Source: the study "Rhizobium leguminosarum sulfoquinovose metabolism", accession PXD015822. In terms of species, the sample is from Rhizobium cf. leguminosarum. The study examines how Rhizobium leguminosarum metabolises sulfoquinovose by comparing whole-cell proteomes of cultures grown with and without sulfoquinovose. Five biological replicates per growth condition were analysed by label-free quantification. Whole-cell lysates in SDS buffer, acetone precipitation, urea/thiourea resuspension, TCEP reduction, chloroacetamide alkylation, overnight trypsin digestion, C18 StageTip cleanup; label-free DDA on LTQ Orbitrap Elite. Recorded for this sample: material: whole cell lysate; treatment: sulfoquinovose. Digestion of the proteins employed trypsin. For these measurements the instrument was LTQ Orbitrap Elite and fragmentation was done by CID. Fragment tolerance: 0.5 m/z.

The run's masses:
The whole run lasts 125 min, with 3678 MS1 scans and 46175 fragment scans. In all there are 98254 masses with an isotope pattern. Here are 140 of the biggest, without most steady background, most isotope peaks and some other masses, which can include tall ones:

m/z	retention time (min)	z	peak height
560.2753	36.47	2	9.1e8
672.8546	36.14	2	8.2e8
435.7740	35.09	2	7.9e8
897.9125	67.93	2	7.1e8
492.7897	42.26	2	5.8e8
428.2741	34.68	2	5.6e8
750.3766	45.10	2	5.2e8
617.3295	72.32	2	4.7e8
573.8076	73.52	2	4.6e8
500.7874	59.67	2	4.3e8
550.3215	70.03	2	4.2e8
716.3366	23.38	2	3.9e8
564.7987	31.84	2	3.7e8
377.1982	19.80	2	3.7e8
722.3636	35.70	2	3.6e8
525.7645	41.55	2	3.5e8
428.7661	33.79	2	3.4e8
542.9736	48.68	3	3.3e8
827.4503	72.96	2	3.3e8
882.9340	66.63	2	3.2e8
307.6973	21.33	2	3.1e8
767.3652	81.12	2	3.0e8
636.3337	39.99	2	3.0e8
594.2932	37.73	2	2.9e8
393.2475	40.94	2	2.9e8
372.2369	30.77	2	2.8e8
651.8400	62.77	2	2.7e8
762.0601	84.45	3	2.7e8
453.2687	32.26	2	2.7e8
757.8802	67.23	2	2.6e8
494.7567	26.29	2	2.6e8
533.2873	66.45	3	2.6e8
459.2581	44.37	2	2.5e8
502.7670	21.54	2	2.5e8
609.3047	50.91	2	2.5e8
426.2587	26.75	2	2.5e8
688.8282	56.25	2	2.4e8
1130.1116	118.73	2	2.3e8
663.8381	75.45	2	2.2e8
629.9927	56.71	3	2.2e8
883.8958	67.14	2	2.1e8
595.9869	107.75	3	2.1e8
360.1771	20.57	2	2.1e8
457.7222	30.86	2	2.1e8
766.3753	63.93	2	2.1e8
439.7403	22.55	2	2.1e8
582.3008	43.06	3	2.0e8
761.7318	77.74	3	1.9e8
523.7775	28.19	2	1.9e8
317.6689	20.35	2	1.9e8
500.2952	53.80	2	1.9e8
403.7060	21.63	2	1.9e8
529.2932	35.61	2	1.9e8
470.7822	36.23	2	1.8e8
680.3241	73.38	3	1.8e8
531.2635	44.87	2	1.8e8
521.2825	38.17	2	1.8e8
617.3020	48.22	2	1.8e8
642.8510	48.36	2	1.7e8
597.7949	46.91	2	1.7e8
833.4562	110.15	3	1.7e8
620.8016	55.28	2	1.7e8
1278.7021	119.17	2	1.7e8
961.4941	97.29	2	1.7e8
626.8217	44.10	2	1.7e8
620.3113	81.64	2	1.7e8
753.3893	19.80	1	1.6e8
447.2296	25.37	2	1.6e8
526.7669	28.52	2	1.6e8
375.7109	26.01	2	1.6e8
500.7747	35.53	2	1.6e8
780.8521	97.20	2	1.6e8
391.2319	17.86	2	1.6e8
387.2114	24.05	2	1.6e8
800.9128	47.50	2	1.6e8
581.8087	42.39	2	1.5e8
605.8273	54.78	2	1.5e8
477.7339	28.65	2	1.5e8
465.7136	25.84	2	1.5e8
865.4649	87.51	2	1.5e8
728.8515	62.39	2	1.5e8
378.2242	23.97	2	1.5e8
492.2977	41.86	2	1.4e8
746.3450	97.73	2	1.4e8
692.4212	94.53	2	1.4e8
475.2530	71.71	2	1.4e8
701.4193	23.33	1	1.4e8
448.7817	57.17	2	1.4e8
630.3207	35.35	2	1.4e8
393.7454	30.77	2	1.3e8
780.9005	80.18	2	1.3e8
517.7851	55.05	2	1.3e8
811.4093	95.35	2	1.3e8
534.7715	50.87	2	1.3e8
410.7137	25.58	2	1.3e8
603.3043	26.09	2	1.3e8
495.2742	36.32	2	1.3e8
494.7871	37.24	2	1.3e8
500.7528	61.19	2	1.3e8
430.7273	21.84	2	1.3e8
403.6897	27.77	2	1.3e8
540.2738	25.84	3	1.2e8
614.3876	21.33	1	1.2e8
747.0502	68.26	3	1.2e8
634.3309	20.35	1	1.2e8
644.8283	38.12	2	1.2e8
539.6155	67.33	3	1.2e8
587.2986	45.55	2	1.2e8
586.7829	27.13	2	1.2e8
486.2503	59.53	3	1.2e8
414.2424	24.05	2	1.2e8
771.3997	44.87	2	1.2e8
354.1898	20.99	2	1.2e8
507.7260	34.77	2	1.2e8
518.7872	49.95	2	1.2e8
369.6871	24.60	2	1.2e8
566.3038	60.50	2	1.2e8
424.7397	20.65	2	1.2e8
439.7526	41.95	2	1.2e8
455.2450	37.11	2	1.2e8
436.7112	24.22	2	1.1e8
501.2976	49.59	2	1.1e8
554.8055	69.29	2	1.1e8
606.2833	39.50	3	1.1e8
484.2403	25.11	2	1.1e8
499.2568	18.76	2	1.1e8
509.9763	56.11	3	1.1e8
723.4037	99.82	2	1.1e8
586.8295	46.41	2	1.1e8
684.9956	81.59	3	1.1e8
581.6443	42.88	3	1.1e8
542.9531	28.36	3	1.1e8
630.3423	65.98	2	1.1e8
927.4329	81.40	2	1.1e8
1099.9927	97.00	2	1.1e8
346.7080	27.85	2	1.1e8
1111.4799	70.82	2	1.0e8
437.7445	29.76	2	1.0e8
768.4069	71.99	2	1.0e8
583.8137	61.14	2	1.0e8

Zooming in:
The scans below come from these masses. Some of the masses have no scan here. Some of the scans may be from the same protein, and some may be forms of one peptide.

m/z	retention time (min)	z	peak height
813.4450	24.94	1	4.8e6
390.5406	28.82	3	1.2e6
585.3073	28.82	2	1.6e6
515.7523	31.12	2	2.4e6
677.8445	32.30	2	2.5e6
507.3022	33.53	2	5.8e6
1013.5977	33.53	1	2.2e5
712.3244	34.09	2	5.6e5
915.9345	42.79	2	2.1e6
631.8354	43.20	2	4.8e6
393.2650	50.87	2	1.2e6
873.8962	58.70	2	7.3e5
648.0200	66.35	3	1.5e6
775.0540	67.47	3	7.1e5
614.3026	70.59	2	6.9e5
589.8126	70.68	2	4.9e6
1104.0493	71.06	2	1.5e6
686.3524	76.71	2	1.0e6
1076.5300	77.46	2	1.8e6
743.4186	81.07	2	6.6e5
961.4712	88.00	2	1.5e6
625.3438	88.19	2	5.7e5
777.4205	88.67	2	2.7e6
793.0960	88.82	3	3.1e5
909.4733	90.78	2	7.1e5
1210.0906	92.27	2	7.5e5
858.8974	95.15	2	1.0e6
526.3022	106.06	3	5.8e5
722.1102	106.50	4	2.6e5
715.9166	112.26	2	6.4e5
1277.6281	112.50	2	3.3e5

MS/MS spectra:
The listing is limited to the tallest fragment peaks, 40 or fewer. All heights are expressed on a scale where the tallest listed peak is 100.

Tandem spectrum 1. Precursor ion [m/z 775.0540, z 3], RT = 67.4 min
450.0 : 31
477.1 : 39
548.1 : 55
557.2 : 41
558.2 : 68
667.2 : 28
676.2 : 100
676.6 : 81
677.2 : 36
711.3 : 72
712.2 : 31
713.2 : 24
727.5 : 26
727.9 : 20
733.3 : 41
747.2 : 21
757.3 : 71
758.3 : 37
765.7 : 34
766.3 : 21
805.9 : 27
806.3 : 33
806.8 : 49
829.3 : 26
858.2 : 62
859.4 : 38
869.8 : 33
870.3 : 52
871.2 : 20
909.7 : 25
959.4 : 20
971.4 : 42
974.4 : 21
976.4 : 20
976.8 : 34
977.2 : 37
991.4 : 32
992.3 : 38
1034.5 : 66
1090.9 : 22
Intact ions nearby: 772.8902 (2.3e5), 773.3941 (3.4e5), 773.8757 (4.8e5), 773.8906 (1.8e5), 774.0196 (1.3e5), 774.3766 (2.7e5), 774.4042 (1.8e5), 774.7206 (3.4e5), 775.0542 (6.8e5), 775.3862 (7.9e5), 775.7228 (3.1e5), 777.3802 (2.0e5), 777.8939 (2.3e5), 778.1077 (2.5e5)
Assignment: AALDGGVEGRPDN(+0.98)VLFYATSNR
Match probability: 0.75
Alternatives: AALDGGVEGRPDNVLFYATSNR via the M+1 peak [0.10]
The extra dalton could be deamidation or an isotope peak.
Annotation (top candidate): [(477.1, "y4+"), (548.1, "y5+"), (676.6, "b14++"), (711.3, "y6+"), (712.2, "y6+ M+1"), (727.9, "y20+++"), (733.3, "b15++"), (806.3, "y14++"), (806.8, "b16++"), (858.2, "y7+"), (859.4, "y7+ M+1"), (870.3, "y15++"), (971.4, "y8+"), (974.4, "b19++"), (977.2, "y18++"), (1034.5, "y19++"), (1090.9, "y20++")]

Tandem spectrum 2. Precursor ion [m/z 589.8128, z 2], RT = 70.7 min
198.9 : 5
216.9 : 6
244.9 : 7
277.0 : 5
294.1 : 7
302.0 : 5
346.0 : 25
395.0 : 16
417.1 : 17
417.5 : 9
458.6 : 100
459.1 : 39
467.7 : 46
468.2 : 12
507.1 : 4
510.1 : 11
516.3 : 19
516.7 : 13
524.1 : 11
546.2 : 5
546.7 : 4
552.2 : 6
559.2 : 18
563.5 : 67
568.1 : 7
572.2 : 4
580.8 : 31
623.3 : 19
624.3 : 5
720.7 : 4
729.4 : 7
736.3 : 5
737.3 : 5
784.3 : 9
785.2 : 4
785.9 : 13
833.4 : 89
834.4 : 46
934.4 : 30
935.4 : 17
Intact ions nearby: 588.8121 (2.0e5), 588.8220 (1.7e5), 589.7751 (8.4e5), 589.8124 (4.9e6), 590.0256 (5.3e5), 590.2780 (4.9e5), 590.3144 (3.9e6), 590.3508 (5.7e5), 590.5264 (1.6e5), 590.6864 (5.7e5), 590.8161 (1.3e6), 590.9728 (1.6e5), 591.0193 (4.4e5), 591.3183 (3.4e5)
Assignment: FPTPLLDGYR
Match probability: 0.99
Annotation: [(216.9, "a2+"), (244.9, "b2+"), (346.0, "b3+"), (395.0, "y3+"), (417.1, "y7++"), (458.6, "y8-H2O++"), (467.7, "y8++"), (507.1, "y9-H2O++"), (510.1, "y4+"), (516.3, "y9++"), (580.8, "precursor-H2O++"), (623.3, "y5+"), (624.3, "y5+ M+1"), (736.3, "y6+"), (784.3, "b7+"), (785.2, "b7+ M+1"), (833.4, "y7+"), (834.4, "y7+ M+1"), (934.4, "y8+"), (935.4, "y8+ M+1")]

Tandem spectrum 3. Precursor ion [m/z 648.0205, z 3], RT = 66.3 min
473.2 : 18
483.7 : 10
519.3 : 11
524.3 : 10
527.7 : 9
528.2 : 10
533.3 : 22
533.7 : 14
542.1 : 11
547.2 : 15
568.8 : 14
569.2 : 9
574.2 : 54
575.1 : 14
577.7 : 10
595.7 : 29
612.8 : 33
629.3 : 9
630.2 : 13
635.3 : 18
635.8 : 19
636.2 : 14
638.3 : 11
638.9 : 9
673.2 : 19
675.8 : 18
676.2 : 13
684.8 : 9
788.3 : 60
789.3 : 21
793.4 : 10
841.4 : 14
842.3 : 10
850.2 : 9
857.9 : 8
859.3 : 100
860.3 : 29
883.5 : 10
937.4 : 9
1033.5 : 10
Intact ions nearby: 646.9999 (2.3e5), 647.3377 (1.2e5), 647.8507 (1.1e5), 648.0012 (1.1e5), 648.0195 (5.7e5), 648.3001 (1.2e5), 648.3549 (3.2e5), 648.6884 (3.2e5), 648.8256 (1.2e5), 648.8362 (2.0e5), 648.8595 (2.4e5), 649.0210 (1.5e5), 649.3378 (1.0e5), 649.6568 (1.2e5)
Assignment: LKEGTGILATVADVTDNPK
Match probability: 0.90
Annotation: [(473.2, "y4+"), (533.3, "b11-H2O++"), (574.2, "y5+"), (575.1, "y5+ M+1"), (577.7, "b12++"), (635.8, "b13++"), (673.2, "y6+"), (675.8, "b14-H2O++"), (684.8, "b14++"), (788.3, "y7+"), (789.3, "y7+ M+1"), (793.4, "b16++"), (859.3, "y8+"), (860.3, "y8+ M+1"), (883.5, "b9+")]

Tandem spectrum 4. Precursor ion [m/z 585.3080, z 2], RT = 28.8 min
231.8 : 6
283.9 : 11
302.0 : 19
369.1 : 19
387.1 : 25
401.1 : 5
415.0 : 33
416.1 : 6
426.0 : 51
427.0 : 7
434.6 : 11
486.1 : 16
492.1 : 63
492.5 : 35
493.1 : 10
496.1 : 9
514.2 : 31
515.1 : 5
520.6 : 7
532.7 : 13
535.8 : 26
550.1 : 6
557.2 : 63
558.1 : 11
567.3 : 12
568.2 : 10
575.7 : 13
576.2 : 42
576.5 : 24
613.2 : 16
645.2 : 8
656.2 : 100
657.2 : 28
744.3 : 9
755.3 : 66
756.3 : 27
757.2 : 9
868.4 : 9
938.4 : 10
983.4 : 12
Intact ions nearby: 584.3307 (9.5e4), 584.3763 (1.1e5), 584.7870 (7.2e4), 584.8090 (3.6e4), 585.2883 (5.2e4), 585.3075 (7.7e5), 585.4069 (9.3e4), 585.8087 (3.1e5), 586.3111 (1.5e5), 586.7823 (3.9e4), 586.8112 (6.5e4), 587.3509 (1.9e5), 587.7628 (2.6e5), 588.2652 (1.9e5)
Assignment: VSDIVVMGHGR
Match probability: 0.99
Annotation: [(231.8, "y2+"), (302.0, "b3+"), (369.1, "y3+"), (387.1, "a4+"), (415.0, "b4+"), (416.1, "b4+ M+1"), (426.0, "y4+"), (427.0, "y4+ M+1"), (434.6, "y8++"), (486.1, "a5+"), (492.1, "y9++"), (514.2, "b5+"), (515.1, "b5+ M+1"), (535.8, "y10++"), (557.2, "y5+"), (558.1, "y5+ M+1"), (576.2, "precursor-H2O++"), (613.2, "b6+"), (656.2, "y6+"), (657.2, "y6+ M+1"), (744.3, "b7+"), (755.3, "y7+"), (756.3, "y7+ M+1"), (868.4, "y8+"), (938.4, "b9+"), (983.4, "y9+")]

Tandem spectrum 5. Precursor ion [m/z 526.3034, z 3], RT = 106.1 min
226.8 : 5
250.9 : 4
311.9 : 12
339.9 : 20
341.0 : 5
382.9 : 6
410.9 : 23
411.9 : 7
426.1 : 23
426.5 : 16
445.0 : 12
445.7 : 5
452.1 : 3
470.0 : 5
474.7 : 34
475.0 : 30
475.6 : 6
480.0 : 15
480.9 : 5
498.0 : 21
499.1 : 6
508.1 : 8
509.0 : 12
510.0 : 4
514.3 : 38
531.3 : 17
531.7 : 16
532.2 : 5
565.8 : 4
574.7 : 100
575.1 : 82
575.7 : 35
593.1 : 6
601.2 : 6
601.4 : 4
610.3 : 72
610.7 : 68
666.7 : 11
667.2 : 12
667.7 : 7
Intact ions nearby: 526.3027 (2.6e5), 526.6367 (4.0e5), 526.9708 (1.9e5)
Assignment: EDIASLPHLLDLLK
Match probability: 0.99
Annotation: [(426.1, "y7++"), (445.0, "y12+++"), (474.7, "y8++"), (480.0, "b9-H2O++"), (531.3, "y9++"), (574.7, "y10++"), (610.3, "y11++"), (667.2, "y12++")]

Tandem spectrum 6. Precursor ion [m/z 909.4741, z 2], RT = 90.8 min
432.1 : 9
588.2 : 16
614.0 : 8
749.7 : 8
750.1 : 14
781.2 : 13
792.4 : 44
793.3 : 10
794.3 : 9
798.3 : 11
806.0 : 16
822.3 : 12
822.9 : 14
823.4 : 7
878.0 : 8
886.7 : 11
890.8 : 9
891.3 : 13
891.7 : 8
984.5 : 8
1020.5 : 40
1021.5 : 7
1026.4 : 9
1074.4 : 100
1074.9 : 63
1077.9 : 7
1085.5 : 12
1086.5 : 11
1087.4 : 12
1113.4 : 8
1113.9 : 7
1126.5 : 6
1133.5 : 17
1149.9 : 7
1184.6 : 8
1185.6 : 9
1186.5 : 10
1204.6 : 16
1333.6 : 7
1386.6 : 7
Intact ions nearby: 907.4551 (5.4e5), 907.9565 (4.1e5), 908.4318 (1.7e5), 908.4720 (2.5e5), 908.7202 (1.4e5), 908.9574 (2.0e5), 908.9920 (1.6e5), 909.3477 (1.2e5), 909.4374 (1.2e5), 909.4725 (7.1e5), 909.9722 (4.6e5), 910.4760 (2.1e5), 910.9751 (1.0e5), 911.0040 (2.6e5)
Assignment: LENQEAIIDGFGVLSGR
Match probability: 0.90
Annotation: [(432.1, "y4+"), (588.2, "y6+"), (781.2, "b7-NH3+"), (792.4, "y8+"), (793.3, "y8+ M+1"), (798.3, "b7+"), (1020.5, "y10+"), (1021.5, "y10+ M+1"), (1026.4, "b9+"), (1133.5, "y11+"), (1186.5, "y12-H2O+"), (1204.6, "y12+"), (1333.6, "y13+"), (1386.6, "b13+")]

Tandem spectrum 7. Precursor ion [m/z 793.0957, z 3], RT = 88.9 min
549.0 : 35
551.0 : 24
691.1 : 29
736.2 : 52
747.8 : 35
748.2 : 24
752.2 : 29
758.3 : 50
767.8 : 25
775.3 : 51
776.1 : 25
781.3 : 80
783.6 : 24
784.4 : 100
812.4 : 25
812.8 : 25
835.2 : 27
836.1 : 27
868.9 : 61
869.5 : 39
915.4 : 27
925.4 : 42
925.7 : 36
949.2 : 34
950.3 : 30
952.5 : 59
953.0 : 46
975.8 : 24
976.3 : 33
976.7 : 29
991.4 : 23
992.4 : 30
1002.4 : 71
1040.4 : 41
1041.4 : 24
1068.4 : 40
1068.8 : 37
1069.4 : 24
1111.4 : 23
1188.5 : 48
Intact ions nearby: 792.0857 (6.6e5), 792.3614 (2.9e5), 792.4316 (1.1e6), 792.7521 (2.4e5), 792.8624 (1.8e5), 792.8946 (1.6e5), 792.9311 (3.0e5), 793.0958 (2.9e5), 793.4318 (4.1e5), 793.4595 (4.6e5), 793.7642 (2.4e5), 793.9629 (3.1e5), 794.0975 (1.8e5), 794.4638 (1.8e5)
Assignment: QIGQTLLENPEFGPHIIETLK
Match probability: 0.90
Annotation: [(691.1, "y12++"), (747.8, "y13++"), (812.8, "y14++"), (868.9, "y15++"), (925.4, "y16++"), (976.3, "y17++"), (1040.4, "y18++"), (1068.8, "y19++")]

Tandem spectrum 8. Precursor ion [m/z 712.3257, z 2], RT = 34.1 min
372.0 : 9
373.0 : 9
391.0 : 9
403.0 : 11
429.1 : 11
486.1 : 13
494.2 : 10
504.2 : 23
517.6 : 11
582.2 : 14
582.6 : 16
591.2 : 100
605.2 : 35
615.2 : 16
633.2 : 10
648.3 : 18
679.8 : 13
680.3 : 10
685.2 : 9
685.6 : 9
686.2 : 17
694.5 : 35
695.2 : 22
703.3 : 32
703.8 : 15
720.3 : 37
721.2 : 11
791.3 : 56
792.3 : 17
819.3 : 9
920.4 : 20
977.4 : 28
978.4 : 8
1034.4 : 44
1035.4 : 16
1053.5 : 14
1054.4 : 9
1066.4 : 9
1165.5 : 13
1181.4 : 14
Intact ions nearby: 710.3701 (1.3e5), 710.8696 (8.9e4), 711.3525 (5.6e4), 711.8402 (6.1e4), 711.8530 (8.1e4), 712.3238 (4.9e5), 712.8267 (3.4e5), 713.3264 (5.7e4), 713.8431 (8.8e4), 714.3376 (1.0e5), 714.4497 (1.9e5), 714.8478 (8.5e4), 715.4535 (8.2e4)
Assignment: ELFGGEADTTNNR
Match probability: 0.99
Annotation: [(372.0, "b3-H2O+"), (403.0, "y3+"), (429.1, "b4-H2O+"), (504.2, "y4+ or b5+"), (517.6, "y10++"), (591.2, "y11++"), (605.2, "y5+"), (615.2, "b6-H2O+"), (633.2, "b6+"), (686.2, "b7-H2O+"), (703.3, "precursor-H2O++"), (720.3, "y6+"), (721.2, "y6+ M+1"), (791.3, "y7+"), (792.3, "y7+ M+1"), (819.3, "b8+"), (920.4, "y8+"), (977.4, "y9+"), (978.4, "y9+ M+1"), (1034.4, "y10+"), (1035.4, "y10+ M+1"), (1181.4, "y11+")]

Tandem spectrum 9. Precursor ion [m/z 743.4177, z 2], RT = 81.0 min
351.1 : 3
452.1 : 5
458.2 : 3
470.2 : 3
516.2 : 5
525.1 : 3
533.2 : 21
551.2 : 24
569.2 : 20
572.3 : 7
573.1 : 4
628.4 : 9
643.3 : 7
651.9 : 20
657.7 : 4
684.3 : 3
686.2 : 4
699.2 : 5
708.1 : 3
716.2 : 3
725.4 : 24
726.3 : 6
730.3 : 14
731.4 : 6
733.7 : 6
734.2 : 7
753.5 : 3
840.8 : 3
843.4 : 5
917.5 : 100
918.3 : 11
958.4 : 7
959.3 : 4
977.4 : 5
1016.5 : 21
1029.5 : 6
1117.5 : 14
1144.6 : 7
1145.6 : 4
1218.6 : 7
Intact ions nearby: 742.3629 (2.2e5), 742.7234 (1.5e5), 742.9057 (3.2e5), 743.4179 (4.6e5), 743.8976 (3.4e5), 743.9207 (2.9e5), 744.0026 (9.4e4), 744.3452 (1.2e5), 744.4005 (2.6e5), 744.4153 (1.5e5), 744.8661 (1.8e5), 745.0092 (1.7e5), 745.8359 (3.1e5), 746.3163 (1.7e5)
Assignment: GPLTTVPFGELGAVK
Match probability: 0.90
Annotation: [(470.2, "b5+"), (551.2, "b6-H2O+"), (569.2, "b6+"), (917.5, "y9+"), (918.3, "y9+ M+1"), (1016.5, "y10+"), (1117.5, "y11+"), (1218.6, "y12+")]

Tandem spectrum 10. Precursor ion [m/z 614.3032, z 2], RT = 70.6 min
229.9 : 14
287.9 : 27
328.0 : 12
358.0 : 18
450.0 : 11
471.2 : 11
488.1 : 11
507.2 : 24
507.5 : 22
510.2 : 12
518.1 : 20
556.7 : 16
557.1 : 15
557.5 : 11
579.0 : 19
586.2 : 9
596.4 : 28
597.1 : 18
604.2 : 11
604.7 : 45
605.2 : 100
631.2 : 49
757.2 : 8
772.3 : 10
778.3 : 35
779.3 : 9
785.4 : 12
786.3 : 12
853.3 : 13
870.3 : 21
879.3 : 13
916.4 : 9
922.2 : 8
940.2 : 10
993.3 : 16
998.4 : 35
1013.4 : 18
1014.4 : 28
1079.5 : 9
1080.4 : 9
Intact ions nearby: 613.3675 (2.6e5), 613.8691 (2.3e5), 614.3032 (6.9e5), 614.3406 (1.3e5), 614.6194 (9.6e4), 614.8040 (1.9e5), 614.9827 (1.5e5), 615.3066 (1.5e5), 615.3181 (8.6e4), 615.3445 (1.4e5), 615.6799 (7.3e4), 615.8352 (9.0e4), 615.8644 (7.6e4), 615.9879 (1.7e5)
Assignment: FSNTFLDDIR
Match probability: 0.99
Annotation: [(287.9, "y2+"), (450.0, "b4+"), (518.1, "y4+"), (579.0, "b5-H2O+"), (597.1, "b5+"), (605.2, "precursor-H2O++"), (631.2, "y5+"), (778.3, "y6+"), (779.3, "y6+ M+1"), (879.3, "y7+"), (922.2, "b8-H2O+"), (940.2, "b8+"), (993.3, "y8+"), (1080.4, "y9+")]

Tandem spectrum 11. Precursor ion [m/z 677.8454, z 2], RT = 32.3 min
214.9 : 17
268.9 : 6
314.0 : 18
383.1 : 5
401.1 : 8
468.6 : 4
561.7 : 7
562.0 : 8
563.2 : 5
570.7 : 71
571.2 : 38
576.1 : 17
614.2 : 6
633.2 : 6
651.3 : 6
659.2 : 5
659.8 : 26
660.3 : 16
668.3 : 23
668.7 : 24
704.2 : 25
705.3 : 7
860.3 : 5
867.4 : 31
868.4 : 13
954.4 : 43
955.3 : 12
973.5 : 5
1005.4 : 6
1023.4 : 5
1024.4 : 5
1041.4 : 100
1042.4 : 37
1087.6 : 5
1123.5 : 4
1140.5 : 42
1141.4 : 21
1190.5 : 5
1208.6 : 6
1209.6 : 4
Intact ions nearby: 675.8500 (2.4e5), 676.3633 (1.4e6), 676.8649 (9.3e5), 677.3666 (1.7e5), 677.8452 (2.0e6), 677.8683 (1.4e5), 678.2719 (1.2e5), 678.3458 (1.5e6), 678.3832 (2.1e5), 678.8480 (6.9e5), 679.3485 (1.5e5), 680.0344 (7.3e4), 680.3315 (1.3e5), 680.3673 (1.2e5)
Assignment: TLVSSYQNDTVK
Match probability: 0.99
Annotation: [(214.9, "b2+"), (314.0, "b3+"), (383.1, "b4-H2O+"), (401.1, "b4+"), (468.6, "y8-H2O++"), (561.7, "y10-H2O++"), (570.7, "y10++"), (576.1, "y5+"), (633.2, "b6-H2O+"), (651.3, "b6+"), (668.7, "precursor-H2O++"), (704.2, "y6+"), (705.3, "y6+ M+1"), (867.4, "y7+"), (868.4, "y7+ M+1"), (954.4, "y8+"), (955.3, "y8+ M+1"), (1023.4, "y9-H2O+"), (1041.4, "y9+"), (1042.4, "y9+ M+1"), (1123.5, "y10-NH3+"), (1140.5, "y10+"), (1141.4, "y10+ M+1"), (1190.5, "b11-H2O+"), (1208.6, "b11+"), (1209.6, "b11+ M+1")]

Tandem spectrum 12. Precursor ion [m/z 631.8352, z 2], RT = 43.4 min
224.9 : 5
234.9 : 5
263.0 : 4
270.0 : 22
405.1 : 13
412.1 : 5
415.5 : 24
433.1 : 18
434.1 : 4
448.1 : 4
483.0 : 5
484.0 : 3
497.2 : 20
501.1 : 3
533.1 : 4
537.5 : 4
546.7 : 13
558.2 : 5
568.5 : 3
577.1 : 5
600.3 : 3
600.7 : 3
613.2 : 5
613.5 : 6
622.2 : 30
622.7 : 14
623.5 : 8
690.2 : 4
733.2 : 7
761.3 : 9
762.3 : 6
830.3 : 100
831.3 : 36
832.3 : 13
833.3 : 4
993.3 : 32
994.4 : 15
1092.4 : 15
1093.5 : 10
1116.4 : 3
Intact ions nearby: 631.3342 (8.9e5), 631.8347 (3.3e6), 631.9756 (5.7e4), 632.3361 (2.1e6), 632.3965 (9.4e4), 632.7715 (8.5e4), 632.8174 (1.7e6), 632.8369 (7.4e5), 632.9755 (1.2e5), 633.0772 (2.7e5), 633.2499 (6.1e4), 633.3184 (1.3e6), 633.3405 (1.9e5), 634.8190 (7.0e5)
Assignment: AVVYPTVDDGVK
Match probability: 0.99
Annotation: [(270.0, "b3+"), (405.1, "a4+"), (415.5, "y8++"), (433.1, "b4+"), (434.1, "b4+ M+1"), (497.2, "y9++"), (533.1, "y5+"), (546.7, "y10++"), (613.2, "b6-H2O+"), (622.7, "precursor-H2O++"), (733.2, "y7+"), (830.3, "y8+"), (831.3, "y8+ M+1"), (993.3, "y9+"), (994.4, "y9+ M+1"), (1092.4, "y10+"), (1093.5, "y10+ M+1"), (1116.4, "b11+")]

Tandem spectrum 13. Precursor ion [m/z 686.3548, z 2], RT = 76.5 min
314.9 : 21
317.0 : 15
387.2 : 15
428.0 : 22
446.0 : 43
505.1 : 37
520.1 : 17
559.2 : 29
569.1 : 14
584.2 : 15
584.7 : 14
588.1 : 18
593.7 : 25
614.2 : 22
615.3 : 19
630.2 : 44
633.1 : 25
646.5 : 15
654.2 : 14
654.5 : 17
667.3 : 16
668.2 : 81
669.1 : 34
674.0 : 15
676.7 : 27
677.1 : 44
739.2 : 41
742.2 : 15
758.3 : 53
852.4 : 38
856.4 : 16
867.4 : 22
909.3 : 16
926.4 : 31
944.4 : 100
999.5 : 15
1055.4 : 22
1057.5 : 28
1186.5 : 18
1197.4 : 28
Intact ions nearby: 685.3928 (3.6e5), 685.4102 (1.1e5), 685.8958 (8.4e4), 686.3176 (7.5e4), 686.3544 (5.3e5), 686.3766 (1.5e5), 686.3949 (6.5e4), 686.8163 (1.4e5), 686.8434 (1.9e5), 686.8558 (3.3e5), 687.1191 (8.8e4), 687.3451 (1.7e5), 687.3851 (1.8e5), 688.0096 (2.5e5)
Assignment: NAELWQALEAAR
Match probability: 0.99
Annotation: [(314.9, "b3+"), (317.0, "y3+"), (428.0, "b4+"), (446.0, "y4+"), (559.2, "y5+"), (584.7, "y10-H2O++"), (593.7, "y10++"), (614.2, "b5+"), (630.2, "y6+"), (677.1, "precursor-H2O++"), (742.2, "b6+"), (758.3, "y7+"), (909.3, "b8-NH3+"), (926.4, "b8+"), (944.4, "y8+"), (1055.4, "b9+"), (1057.5, "y9+"), (1186.5, "y10+"), (1197.4, "b11+")]

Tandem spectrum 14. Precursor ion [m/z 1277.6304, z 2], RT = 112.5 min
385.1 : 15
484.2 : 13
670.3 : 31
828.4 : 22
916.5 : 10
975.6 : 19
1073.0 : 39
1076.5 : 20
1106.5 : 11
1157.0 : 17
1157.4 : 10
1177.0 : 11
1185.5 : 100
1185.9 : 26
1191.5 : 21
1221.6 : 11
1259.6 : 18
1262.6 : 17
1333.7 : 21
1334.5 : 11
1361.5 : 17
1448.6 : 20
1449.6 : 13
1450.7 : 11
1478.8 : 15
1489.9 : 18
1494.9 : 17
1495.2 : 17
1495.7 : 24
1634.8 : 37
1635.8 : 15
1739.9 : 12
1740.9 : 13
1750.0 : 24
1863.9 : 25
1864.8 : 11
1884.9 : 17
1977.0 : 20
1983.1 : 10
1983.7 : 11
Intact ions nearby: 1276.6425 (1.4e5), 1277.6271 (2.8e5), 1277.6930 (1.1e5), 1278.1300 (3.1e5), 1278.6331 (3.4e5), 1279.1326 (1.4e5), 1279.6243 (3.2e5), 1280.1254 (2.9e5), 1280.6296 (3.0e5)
Assignment: LAGPAPALNDWDAADC(+57.02)FVWVPLR
Match probability: 0.99
Annotation: [(385.1, "y3+"), (484.2, "y4+"), (670.3, "y5+"), (916.5, "y7+"), (1073.0, "y18++"), (1076.5, "y8+"), (1106.5, "b11+"), (1157.0, "y20++"), (1185.5, "y21++"), (1191.5, "y9+"), (1221.6, "b12+"), (1262.6, "y10+"), (1333.7, "y11+"), (1448.6, "y12+"), (1449.6, "y12+ M+1"), (1478.8, "b15+"), (1634.8, "y13+"), (1635.8, "y13+ M+1"), (1750.0, "y14+"), (1863.9, "y15+"), (1864.8, "y15+ M+1"), (1884.9, "b18+"), (1977.0, "y16+")]

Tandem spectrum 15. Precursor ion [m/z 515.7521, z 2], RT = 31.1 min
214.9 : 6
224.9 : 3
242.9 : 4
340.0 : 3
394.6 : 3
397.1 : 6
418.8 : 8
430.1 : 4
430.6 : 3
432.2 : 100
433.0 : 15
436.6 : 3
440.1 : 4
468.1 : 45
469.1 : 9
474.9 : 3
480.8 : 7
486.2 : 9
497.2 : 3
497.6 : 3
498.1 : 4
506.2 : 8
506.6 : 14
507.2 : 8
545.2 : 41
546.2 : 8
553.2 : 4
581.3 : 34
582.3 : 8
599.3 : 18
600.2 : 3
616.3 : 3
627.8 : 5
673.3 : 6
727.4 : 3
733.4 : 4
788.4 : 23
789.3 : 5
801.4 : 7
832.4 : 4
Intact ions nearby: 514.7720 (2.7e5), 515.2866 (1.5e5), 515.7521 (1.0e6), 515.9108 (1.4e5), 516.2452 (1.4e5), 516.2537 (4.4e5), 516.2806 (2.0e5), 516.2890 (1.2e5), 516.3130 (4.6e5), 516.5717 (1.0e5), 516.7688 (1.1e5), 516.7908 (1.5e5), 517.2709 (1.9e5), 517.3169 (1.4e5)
Assignment: unidentified

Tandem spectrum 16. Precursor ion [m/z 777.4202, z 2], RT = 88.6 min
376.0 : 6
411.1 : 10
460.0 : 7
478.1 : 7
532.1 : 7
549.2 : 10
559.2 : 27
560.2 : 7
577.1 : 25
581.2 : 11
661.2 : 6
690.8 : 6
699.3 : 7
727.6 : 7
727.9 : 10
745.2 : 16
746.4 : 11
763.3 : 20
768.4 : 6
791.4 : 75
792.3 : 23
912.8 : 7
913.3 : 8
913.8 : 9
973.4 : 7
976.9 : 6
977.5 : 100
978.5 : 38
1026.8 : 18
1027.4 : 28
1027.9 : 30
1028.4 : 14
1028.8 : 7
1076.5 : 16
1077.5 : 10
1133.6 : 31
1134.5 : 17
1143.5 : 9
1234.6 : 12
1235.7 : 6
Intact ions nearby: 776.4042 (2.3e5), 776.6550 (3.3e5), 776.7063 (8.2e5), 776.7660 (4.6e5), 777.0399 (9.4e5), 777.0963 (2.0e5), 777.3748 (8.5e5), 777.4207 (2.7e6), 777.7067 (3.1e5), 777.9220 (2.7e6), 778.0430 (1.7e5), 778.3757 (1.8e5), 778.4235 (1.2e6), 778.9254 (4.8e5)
Assignment: VGYTGVWPIGLYTK
Match probability: 0.99
Annotation: [(411.1, "y3+"), (460.0, "b5-H2O+"), (478.1, "b5+"), (549.2, "a6+"), (559.2, "b6-H2O+"), (560.2, "b6-H2O+ M+1"), (577.1, "b6+"), (581.2, "y5+"), (699.3, "y12++"), (727.9, "y13++"), (745.2, "b7-H2O+"), (763.3, "b7+"), (768.4, "precursor-H2O++"), (791.4, "y7+"), (792.3, "y7+ M+1"), (973.4, "b9+"), (977.5, "y8+"), (978.5, "y8+ M+1"), (1076.5, "y9+"), (1077.5, "y9+ M+1"), (1133.6, "y10+"), (1134.5, "y10+ M+1"), (1143.5, "b11+"), (1234.6, "y11+"), (1235.7, "y11+ M+1")]

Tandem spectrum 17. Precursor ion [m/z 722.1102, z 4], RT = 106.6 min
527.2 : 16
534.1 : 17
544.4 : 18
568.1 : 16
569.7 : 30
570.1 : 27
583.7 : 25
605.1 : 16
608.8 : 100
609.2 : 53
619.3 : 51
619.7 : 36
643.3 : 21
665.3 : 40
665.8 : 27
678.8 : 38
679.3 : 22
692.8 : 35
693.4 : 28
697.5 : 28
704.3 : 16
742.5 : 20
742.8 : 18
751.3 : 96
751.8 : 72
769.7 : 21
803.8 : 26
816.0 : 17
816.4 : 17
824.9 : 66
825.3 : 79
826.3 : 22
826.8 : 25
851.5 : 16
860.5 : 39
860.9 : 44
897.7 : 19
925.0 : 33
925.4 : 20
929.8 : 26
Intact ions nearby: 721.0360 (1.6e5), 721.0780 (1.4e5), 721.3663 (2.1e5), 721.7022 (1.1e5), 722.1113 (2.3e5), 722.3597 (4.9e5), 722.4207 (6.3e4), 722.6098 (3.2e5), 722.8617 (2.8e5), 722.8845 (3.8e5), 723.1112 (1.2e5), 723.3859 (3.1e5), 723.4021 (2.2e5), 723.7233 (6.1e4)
Assignment: VPSGHPEGYLEAFATIYTEAAHAINAR
Match probability: 0.90
Annotation: [(527.2, "y5-NH3+ or y10++"), (544.4, "y5+"), (583.7, "b11++"), (619.3, "b12++"), (692.8, "b13++"), (704.3, "b7+"), (751.3, "y14++"), (825.3, "y15++"), (860.9, "y16++"), (925.0, "y17++")]

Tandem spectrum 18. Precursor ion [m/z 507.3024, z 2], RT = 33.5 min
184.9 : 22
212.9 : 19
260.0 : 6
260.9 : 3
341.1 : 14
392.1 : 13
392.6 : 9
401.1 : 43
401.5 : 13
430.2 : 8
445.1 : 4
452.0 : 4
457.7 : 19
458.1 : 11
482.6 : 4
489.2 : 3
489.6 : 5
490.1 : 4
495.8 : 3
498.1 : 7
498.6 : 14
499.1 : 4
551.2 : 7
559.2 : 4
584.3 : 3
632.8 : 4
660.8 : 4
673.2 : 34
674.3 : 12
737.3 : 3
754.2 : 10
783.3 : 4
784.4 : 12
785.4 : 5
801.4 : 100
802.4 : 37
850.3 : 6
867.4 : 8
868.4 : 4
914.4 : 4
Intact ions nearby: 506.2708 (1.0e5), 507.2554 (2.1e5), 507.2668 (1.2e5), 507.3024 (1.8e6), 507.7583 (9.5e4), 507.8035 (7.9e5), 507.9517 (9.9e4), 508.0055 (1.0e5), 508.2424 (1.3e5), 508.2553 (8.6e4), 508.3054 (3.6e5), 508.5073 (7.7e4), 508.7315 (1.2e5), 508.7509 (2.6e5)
Assignment: VLQNEGLIK
Match probability: 0.99
Annotation: [(184.9, "a2+"), (212.9, "b2+"), (260.0, "y2+"), (341.1, "b3+"), (392.1, "y7-H2O++"), (401.1, "y7++"), (430.2, "y4+"), (457.7, "y8++"), (559.2, "y5+"), (584.3, "b5+"), (673.2, "y6+"), (674.3, "y6+ M+1"), (737.3, "b7-NH3+"), (754.2, "b7+"), (783.3, "y7-H2O+"), (784.4, "y7-NH3+"), (785.4, "y7-NH3+ M+1"), (801.4, "y7+"), (802.4, "y7+ M+1"), (850.3, "b8-NH3+"), (867.4, "b8+"), (868.4, "b8+ M+1"), (914.4, "y8+")]

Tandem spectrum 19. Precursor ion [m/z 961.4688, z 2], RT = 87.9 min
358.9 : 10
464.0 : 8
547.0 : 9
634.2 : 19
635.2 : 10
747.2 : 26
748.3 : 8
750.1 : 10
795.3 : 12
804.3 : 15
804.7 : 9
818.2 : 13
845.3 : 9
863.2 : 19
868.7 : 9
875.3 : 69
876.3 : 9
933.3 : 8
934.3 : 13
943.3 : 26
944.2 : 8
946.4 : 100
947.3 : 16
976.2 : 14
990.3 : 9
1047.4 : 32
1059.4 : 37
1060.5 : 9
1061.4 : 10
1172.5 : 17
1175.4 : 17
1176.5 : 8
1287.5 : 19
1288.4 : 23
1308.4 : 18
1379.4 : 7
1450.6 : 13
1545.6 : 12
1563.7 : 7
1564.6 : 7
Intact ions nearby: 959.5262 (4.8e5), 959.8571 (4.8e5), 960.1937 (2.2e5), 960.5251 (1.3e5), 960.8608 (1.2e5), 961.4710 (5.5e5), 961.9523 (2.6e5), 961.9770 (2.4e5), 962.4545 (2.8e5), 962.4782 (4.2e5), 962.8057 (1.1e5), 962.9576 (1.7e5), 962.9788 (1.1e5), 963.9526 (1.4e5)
Assignment: IDDQYDLIAGALSSTPDK
Match probability: 0.99
Annotation: [(358.9, "y3+"), (547.0, "y5+"), (634.2, "y6+"), (635.2, "b5+"), (747.2, "y7+"), (748.3, "y7+ M+1"), (750.1, "b6+"), (818.2, "y8+"), (845.3, "b7-H2O+"), (863.2, "b7+"), (875.3, "y9+"), (876.3, "y9+ M+1"), (946.4, "y10+"), (947.3, "y10+ M+1"), (976.2, "b8+"), (1047.4, "b9+"), (1059.4, "y11+"), (1060.5, "y11+ M+1"), (1172.5, "y12+"), (1175.4, "b11+"), (1176.5, "b11+ M+1"), (1287.5, "y13+"), (1288.4, "b12+"), (1450.6, "y14+"), (1545.6, "b15-H2O+"), (1563.7, "b15+"), (1564.6, "b15+ M+1")]

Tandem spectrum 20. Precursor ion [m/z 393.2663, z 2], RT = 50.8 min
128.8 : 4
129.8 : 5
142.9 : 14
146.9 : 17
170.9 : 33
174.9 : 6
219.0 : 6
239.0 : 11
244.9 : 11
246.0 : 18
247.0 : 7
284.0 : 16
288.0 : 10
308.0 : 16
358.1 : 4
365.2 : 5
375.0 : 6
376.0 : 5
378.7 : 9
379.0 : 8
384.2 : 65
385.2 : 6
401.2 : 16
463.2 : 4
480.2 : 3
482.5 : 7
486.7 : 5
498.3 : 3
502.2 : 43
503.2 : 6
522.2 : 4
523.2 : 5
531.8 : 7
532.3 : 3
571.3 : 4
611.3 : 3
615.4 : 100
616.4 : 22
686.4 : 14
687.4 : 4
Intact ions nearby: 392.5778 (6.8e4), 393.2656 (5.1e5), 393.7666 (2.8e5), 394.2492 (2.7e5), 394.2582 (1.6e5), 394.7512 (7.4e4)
Assignment: VALTLIR
Match probability: 0.95
Annotation: [(142.9, "a2+"), (170.9, "b2+"), (174.9, "y1+"), (284.0, "b3+"), (288.0, "y2+"), (308.0, "y5++"), (384.2, "precursor-H2O++"), (401.2, "y3+"), (480.2, "b5-H2O+"), (498.3, "b5+"), (502.2, "y4+"), (503.2, "y4+ M+1"), (611.3, "b6+"), (615.4, "y5+"), (616.4, "y5+ M+1"), (686.4, "y6+"), (687.4, "y6+ M+1")]

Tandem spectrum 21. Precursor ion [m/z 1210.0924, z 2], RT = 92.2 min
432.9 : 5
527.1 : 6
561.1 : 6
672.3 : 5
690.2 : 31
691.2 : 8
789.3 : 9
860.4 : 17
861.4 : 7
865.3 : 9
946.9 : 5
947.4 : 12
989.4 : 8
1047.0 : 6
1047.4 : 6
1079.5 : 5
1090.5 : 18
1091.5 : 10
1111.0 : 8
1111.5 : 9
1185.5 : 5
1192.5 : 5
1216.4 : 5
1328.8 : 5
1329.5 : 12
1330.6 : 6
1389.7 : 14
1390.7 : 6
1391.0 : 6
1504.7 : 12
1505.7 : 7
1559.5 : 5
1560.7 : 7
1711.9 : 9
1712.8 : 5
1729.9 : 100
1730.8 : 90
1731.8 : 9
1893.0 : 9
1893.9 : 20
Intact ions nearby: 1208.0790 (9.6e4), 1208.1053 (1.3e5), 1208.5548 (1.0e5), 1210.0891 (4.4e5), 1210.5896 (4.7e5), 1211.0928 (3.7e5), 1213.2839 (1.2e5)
Assignment: VVQAEYPQDWLTEAVEQTGQK
Match probability: 0.99
Annotation: [(527.1, "b5+"), (561.1, "y5+"), (690.2, "y6+ or b6+"), (789.3, "y7+"), (860.4, "y8+"), (861.4, "y8+ M+1"), (865.3, "y15++"), (947.4, "y16++"), (989.4, "y9+"), (1047.4, "y18++"), (1090.5, "y10+"), (1091.5, "y10+ M+1"), (1111.5, "y19++"), (1185.5, "y11-H2O+"), (1216.4, "b10+"), (1329.5, "b11+"), (1330.6, "b11+ M+1"), (1389.7, "y12+"), (1390.7, "y12+ M+1"), (1504.7, "y13+"), (1505.7, "y13+ M+1"), (1559.5, "b13+"), (1711.9, "b15-H2O+ or y15-H2O+"), (1729.9, "y15+"), (1730.8, "y15+ M+1"), (1893.0, "y16+")]

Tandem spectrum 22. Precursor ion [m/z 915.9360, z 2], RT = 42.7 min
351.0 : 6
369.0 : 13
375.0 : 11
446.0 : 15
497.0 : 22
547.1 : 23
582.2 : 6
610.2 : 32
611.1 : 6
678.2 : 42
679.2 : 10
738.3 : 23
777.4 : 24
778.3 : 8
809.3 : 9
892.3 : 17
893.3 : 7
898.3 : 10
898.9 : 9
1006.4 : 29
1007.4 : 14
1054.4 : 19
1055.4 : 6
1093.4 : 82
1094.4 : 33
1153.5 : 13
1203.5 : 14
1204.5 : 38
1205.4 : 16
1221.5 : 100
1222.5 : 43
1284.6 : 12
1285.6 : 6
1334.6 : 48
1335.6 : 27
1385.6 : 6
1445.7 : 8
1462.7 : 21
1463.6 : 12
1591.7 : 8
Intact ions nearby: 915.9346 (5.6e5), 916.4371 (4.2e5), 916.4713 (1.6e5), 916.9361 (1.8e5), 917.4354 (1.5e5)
Assignment: PAAEQIQSNDVMTAAER
Match probability: 0.99
Annotation: [(351.0, "b4-H2O+"), (369.0, "b4+"), (375.0, "y3+"), (446.0, "y4+"), (497.0, "b5+"), (547.1, "y5+ or y10++"), (582.2, "a6+"), (610.2, "b6+"), (678.2, "y6+"), (679.2, "y6+ M+1"), (738.3, "b7+"), (777.4, "y7+"), (778.3, "y7+ M+1"), (892.3, "y8+"), (893.3, "y8+ M+1"), (1006.4, "y9+"), (1007.4, "y9+ M+1"), (1054.4, "b10+"), (1055.4, "b10+ M+1"), (1093.4, "y10+"), (1094.4, "y10+ M+1"), (1153.5, "b11+"), (1203.5, "y11-H2O+"), (1204.5, "y11-NH3+"), (1205.4, "y11-NH3+ M+1"), (1221.5, "y11+"), (1222.5, "y11+ M+1"), (1284.6, "b12+"), (1285.6, "b12+ M+1"), (1334.6, "y12+"), (1335.6, "y12+ M+1"), (1385.6, "b13+"), (1445.7, "y13-NH3+"), (1462.7, "y13+"), (1463.6, "y13+ M+1"), (1591.7, "y14+")]

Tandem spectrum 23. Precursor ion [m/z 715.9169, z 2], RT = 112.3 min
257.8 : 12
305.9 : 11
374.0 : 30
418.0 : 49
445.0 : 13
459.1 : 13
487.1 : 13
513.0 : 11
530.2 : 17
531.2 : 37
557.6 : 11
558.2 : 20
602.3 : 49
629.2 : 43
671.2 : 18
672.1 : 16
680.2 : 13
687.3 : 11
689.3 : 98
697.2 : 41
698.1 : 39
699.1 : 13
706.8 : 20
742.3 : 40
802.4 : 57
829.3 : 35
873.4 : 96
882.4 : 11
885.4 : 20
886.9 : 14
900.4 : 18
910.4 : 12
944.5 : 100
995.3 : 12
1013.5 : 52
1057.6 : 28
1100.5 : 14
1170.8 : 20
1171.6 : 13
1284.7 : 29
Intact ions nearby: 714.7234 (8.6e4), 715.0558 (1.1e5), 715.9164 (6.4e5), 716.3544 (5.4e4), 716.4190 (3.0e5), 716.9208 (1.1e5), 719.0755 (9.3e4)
Assignment: MELLAAISALSALK
Match probability: 0.99
Annotation: [(374.0, "b3+"), (418.0, "y4+"), (459.1, "a4+"), (487.1, "b4+"), (530.2, "a5+"), (531.2, "y5+"), (558.2, "b5+"), (602.3, "y6+"), (629.2, "b6+"), (671.2, "y7-H2O+"), (689.3, "y7+"), (706.8, "precursor-H2O++"), (742.3, "b7+"), (802.4, "y8+"), (829.3, "b8+"), (873.4, "y9+"), (882.4, "b9-H2O+"), (900.4, "b9+"), (944.5, "y10+"), (1013.5, "b10+"), (1057.6, "y11+"), (1100.5, "b11+"), (1170.8, "y12+"), (1171.6, "b12+"), (1284.7, "b13+")]

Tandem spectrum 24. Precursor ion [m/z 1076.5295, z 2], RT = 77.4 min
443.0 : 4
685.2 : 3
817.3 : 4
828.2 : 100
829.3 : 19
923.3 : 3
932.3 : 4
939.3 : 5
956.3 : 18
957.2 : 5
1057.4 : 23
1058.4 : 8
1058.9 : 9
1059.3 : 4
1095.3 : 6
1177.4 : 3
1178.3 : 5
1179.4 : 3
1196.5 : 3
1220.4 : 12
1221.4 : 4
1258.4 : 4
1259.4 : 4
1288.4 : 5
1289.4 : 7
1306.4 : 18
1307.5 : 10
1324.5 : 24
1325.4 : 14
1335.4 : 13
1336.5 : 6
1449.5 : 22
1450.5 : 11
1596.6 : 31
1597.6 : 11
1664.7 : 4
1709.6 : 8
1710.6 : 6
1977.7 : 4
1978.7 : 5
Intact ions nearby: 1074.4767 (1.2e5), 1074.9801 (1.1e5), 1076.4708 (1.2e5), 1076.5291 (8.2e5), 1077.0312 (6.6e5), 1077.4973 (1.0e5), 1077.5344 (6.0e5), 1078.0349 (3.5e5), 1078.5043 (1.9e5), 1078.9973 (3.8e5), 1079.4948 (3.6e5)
Assignment: IETVIFNDYTQPNEALER
Match probability: 0.99
Annotation: [(443.0, "b4+"), (685.2, "b6-H2O+"), (817.3, "b7+"), (828.2, "y7+"), (829.3, "y7+ M+1"), (932.3, "b8+"), (939.3, "y8-NH3+"), (956.3, "y8+"), (957.2, "y8+ M+1"), (1057.4, "y9+"), (1058.4, "y9+ M+1"), (1095.3, "b9+"), (1178.3, "b10-H2O+"), (1196.5, "b10+"), (1220.4, "y10+"), (1221.4, "y10+ M+1"), (1306.4, "b11-H2O+"), (1324.5, "b11+"), (1325.4, "b11+ M+1"), (1335.4, "y11+"), (1336.5, "y11+ M+1"), (1449.5, "y12+"), (1450.5, "y12+ M+1"), (1596.6, "y13+"), (1597.6, "y13+ M+1"), (1664.7, "b14+"), (1709.6, "y14+"), (1710.6, "y14+ M+1"), (1977.7, "b17+"), (1978.7, "b17+ M+1")]

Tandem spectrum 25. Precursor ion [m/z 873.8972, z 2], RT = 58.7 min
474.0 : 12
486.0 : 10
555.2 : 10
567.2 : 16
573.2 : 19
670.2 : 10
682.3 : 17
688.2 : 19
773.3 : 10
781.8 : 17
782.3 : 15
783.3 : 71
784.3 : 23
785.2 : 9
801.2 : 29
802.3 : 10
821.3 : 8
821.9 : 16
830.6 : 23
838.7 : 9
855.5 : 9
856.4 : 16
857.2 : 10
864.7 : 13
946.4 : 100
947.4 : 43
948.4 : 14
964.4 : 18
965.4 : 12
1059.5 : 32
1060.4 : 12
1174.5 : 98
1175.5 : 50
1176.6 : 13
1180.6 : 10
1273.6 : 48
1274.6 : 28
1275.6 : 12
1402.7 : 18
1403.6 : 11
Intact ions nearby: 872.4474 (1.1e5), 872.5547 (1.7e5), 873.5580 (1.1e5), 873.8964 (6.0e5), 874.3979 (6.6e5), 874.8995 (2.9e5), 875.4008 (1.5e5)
Assignment: SPC(+57.02)EVDLYTDSAYVK
Match probability: 0.99
Annotation: [(474.0, "y8++ or b4+"), (555.2, "b5-H2O+"), (567.2, "y5+"), (573.2, "b5+"), (670.2, "b6-H2O+"), (682.3, "y6+"), (688.2, "b6+"), (781.8, "y13++"), (783.3, "y7+"), (784.3, "y7+ M+1"), (801.2, "b7+"), (802.3, "b7+ M+1"), (821.3, "y14-H2O++"), (864.7, "precursor-H2O++"), (946.4, "y8+"), (947.4, "y8+ M+1"), (964.4, "b8+"), (965.4, "b8+ M+1"), (1059.5, "y9+"), (1060.4, "y9+ M+1"), (1174.5, "y10+"), (1175.5, "y10+ M+1"), (1273.6, "y11+"), (1274.6, "y11+ M+1"), (1402.7, "y12+"), (1403.6, "y12+ M+1")]

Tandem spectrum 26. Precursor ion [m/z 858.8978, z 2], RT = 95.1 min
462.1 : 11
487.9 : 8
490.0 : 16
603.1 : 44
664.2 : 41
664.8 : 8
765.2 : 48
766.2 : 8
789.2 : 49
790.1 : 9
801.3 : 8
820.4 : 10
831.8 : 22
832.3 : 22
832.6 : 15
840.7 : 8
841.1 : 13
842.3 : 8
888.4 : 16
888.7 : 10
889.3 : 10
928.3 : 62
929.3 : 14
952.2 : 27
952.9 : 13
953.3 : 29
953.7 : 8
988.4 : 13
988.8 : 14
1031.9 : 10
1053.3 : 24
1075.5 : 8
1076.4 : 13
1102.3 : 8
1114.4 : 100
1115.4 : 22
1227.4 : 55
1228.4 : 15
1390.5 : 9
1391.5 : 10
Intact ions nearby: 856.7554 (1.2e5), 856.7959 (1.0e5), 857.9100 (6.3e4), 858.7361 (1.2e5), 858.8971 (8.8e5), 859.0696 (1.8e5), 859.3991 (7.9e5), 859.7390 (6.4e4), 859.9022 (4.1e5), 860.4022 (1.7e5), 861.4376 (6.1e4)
Assignment: DPNYLWYTPFGESK
Match probability: 0.95
Annotation: [(462.1, "a4+"), (490.0, "b4+"), (603.1, "b5+"), (664.2, "y6+"), (765.2, "y7+"), (766.2, "y7+ M+1"), (789.2, "b6+"), (790.1, "b6+ M+1"), (801.3, "y13++"), (928.3, "y8+"), (929.3, "y8+ M+1"), (952.2, "b7+"), (1053.3, "b8+"), (1114.4, "y9+"), (1115.4, "y9+ M+1"), (1227.4, "y10+"), (1228.4, "y10+ M+1"), (1390.5, "y11+"), (1391.5, "y11+ M+1")]

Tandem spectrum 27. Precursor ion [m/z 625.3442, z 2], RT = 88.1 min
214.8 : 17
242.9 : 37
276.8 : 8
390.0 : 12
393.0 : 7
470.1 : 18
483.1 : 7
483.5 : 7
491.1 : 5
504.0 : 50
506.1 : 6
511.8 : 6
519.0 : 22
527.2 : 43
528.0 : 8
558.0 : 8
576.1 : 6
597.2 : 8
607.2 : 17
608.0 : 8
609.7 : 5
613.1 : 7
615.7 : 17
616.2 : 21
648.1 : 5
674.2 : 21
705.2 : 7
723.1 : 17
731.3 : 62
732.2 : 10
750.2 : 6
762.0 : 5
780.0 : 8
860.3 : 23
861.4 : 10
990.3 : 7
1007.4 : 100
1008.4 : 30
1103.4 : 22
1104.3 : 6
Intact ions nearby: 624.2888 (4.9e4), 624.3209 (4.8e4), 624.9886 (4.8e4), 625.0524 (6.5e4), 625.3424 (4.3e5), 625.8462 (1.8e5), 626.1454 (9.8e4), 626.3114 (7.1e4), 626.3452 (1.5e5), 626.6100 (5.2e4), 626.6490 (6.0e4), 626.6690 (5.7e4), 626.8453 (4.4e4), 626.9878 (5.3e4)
Assignment: LEFEGFGPLIK
Match probability: 0.99
Annotation: [(214.8, "a2+"), (242.9, "b2+"), (390.0, "b3+"), (470.1, "y4+"), (491.1, "a4+"), (504.0, "y9++"), (519.0, "b4+"), (527.2, "y5+"), (528.0, "y5+ M+1"), (558.0, "b5-H2O+"), (576.1, "b5+"), (616.2, "precursor-H2O++"), (674.2, "y6+"), (705.2, "b6-H2O+"), (723.1, "b6+"), (731.3, "y7+"), (732.2, "y7+ M+1"), (762.0, "b7-H2O+"), (780.0, "b7+"), (860.3, "y8+"), (861.4, "y8+ M+1"), (1007.4, "y9+"), (1008.4, "y9+ M+1"), (1103.4, "b10+"), (1104.3, "b10+ M+1")]

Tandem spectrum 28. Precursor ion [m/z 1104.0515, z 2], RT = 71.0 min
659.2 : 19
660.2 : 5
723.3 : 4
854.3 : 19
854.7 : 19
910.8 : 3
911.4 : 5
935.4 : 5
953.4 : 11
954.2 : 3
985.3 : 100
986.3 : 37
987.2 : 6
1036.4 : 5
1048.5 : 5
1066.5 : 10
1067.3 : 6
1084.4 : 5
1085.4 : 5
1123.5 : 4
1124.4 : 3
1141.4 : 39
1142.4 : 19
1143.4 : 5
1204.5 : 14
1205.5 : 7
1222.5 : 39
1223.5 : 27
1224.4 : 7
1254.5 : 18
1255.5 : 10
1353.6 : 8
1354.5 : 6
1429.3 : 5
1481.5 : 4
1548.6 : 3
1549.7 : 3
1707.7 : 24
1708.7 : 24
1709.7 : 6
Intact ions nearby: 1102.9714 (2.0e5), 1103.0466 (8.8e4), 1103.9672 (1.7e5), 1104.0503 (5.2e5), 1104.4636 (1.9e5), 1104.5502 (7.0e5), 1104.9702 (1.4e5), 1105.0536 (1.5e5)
Assignment: SVAEIPEGAVIGVPNDPSNEGR
Match probability: 0.90
Annotation: [(659.2, "y6+"), (660.2, "y6+ M+1"), (854.3, "b9+"), (854.7, "y17++"), (911.4, "y18++"), (935.4, "b10-H2O+"), (953.4, "b10+"), (954.2, "b10+ M+1"), (985.3, "y9+"), (986.3, "y9+ M+1"), (1048.5, "b11-H2O+"), (1066.5, "b11+"), (1084.4, "y10+"), (1123.5, "b12+"), (1141.4, "y11+"), (1142.4, "y11+ M+1"), (1204.5, "b13-H2O+"), (1205.5, "b13-H2O+ M+1"), (1222.5, "b13+"), (1223.5, "b13+ M+1"), (1254.5, "y12+"), (1255.5, "y12+ M+1"), (1353.6, "y13+"), (1354.5, "y13+ M+1"), (1481.5, "y15+"), (1548.6, "b16+"), (1549.7, "b16+ M+1"), (1707.7, "y17+"), (1708.7, "y17+ M+1")]

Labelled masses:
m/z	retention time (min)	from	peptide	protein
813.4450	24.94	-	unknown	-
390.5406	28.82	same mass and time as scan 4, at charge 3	VSDIVVMGHGR	Carbonic anhydrase (A0AAE2MLF7)
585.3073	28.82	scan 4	VSDIVVMGHGR	Carbonic anhydrase (A0AAE2MLF7)
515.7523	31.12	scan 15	unknown	-
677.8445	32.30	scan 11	TLVSSYQNDTVK	Lipoprotein (A0A179BVP2)
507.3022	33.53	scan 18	VLQNEGLIK	a variant or close relative of Lipoprotein (A0A179BVP2)
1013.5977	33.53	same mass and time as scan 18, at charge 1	VLQNEGLIK	a variant or close relative of Lipoprotein (A0A179BVP2)
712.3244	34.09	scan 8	ELFGGEADTTNNR	rnhA
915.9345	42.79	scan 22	PAAEQIQSNDVMTAAER	Carbonic anhydrase (A0AAE2MLF7)
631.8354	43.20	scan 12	AVVYPTVDDGVK	Gfo/Idh/MocA family oxidoreductase (A0A7Y2R1N6)
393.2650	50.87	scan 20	VALTLIR	ATP-binding protein (A0A7Y2R454)
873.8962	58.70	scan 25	SPC(+57.02)EVDLYTDSAYVK	rnhA
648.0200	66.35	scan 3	LKEGTGILATVADVTDNPK	Lipoprotein (A0A179BVP2)
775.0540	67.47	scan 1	AALDGGVEGRPDN(+0.98)VLFYATSNR (uncertain)	ATP-binding protein (A0A7Y2R454)
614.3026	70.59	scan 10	FSNTFLDDIR	dnaG
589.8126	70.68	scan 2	FPTPLLDGYR	Carbonic anhydrase (A0AAE2MLF7)
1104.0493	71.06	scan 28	SVAEIPEGAVIGVPNDPSNEGR	Lipoprotein (A0A179BVP2)
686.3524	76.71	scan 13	NAELWQALEAAR	rnhA
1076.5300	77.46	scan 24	IETVIFNDYTQPNEALER	Lipoprotein (A0A179BVP2)
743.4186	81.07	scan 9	GPLTTVPFGELGAVK	Small-conductance mechanosensitive channel (A0A7W9ZSI4)
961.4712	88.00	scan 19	IDDQYDLIAGALSSTPDK	Gfo/Idh/MocA family oxidoreductase (A0A7Y2R1N6)
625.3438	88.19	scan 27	LEFEGFGPLIK	dnaG
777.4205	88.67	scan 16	VGYTGVWPIGLYTK	Lipoprotein (A0A179BVP2)
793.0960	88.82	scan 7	QIGQTLLENPEFGPHIIETLK	Small-conductance mechanosensitive channel (A0A7W9ZSI4)
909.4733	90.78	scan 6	LENQEAIIDGFGVLSGR	dnaG
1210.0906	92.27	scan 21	VVQAEYPQDWLTEAVEQTGQK	Gfo/Idh/MocA family oxidoreductase (A0A7Y2R1N6)
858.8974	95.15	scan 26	DPNYLWYTPFGESK	Gfo/Idh/MocA family oxidoreductase (A0A7Y2R1N6)
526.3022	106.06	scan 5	EDIASLPHLLDLLK	ATP-binding protein (A0A7Y2R454)
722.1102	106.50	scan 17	VPSGHPEGYLEAFATIYTEAAHAINAR	Gfo/Idh/MocA family oxidoreductase (A0A7Y2R1N6)
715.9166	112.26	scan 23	MELLAAISALSALK	rnhA
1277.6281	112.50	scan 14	LAGPAPALNDWDAADC(+57.02)FVWVPLR	ATP-binding protein (A0A7Y2R454)

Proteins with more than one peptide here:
- Scans 1, 5, 14 and 20: 4 peptides of ATP-binding protein (HLI17_10995, A0A7Y2R454, Rhizobium laguerreae). These scans cover residues 23-45, 57-63, 125-138 and 165-186 of its 290 residues.
- Scans 2, 4 and 22: 3 peptides of Carbonic anhydrase (GGE16_003678, A0AAE2MLF7, Rhizobium leguminosarum). These scans cover residues 4-13, 97-107 and 137-153 of its 213 residues.
- Scans 3, 11, 16, 18, 24 and 28: 6 peptides of Lipoprotein (A4U53_16785, A0A179BVP2, Rhizobium leguminosarum) or of its close relatives.
- Scans 6, 10 and 27: 3 peptides of DNA primase (dnaG, A0A4Q8Y0X2, Rhizobium leguminosarum). These scans cover residues 3-12, 558-568 and 648-664 of its 671 residues.
- Scans 7 and 9: 2 peptides of Small-conductance mechanosensitive channel (GGE66_002997, A0A7W9ZSI4, Rhizobium leguminosarum). These scans cover residues 559-573 and 603-623 of its 704 residues.
- Scans 8, 13, 23 and 25: 4 peptides of Ribonuclease H (rnhA, A0A179BMJ0, Rhizobium leguminosarum). These scans cover residues 33-74 and 99-110 of its 151 residues.
- Scans 12, 17, 19, 21 and 26: 5 peptides of Gfo/Idh/MocA family oxidoreductase (HLI17_04755, A0A7Y2R1N6, Rhizobium laguerreae). These scans cover residues 38-55, 170-190, 295-308, 328-354 and 363-374 of its 395 residues.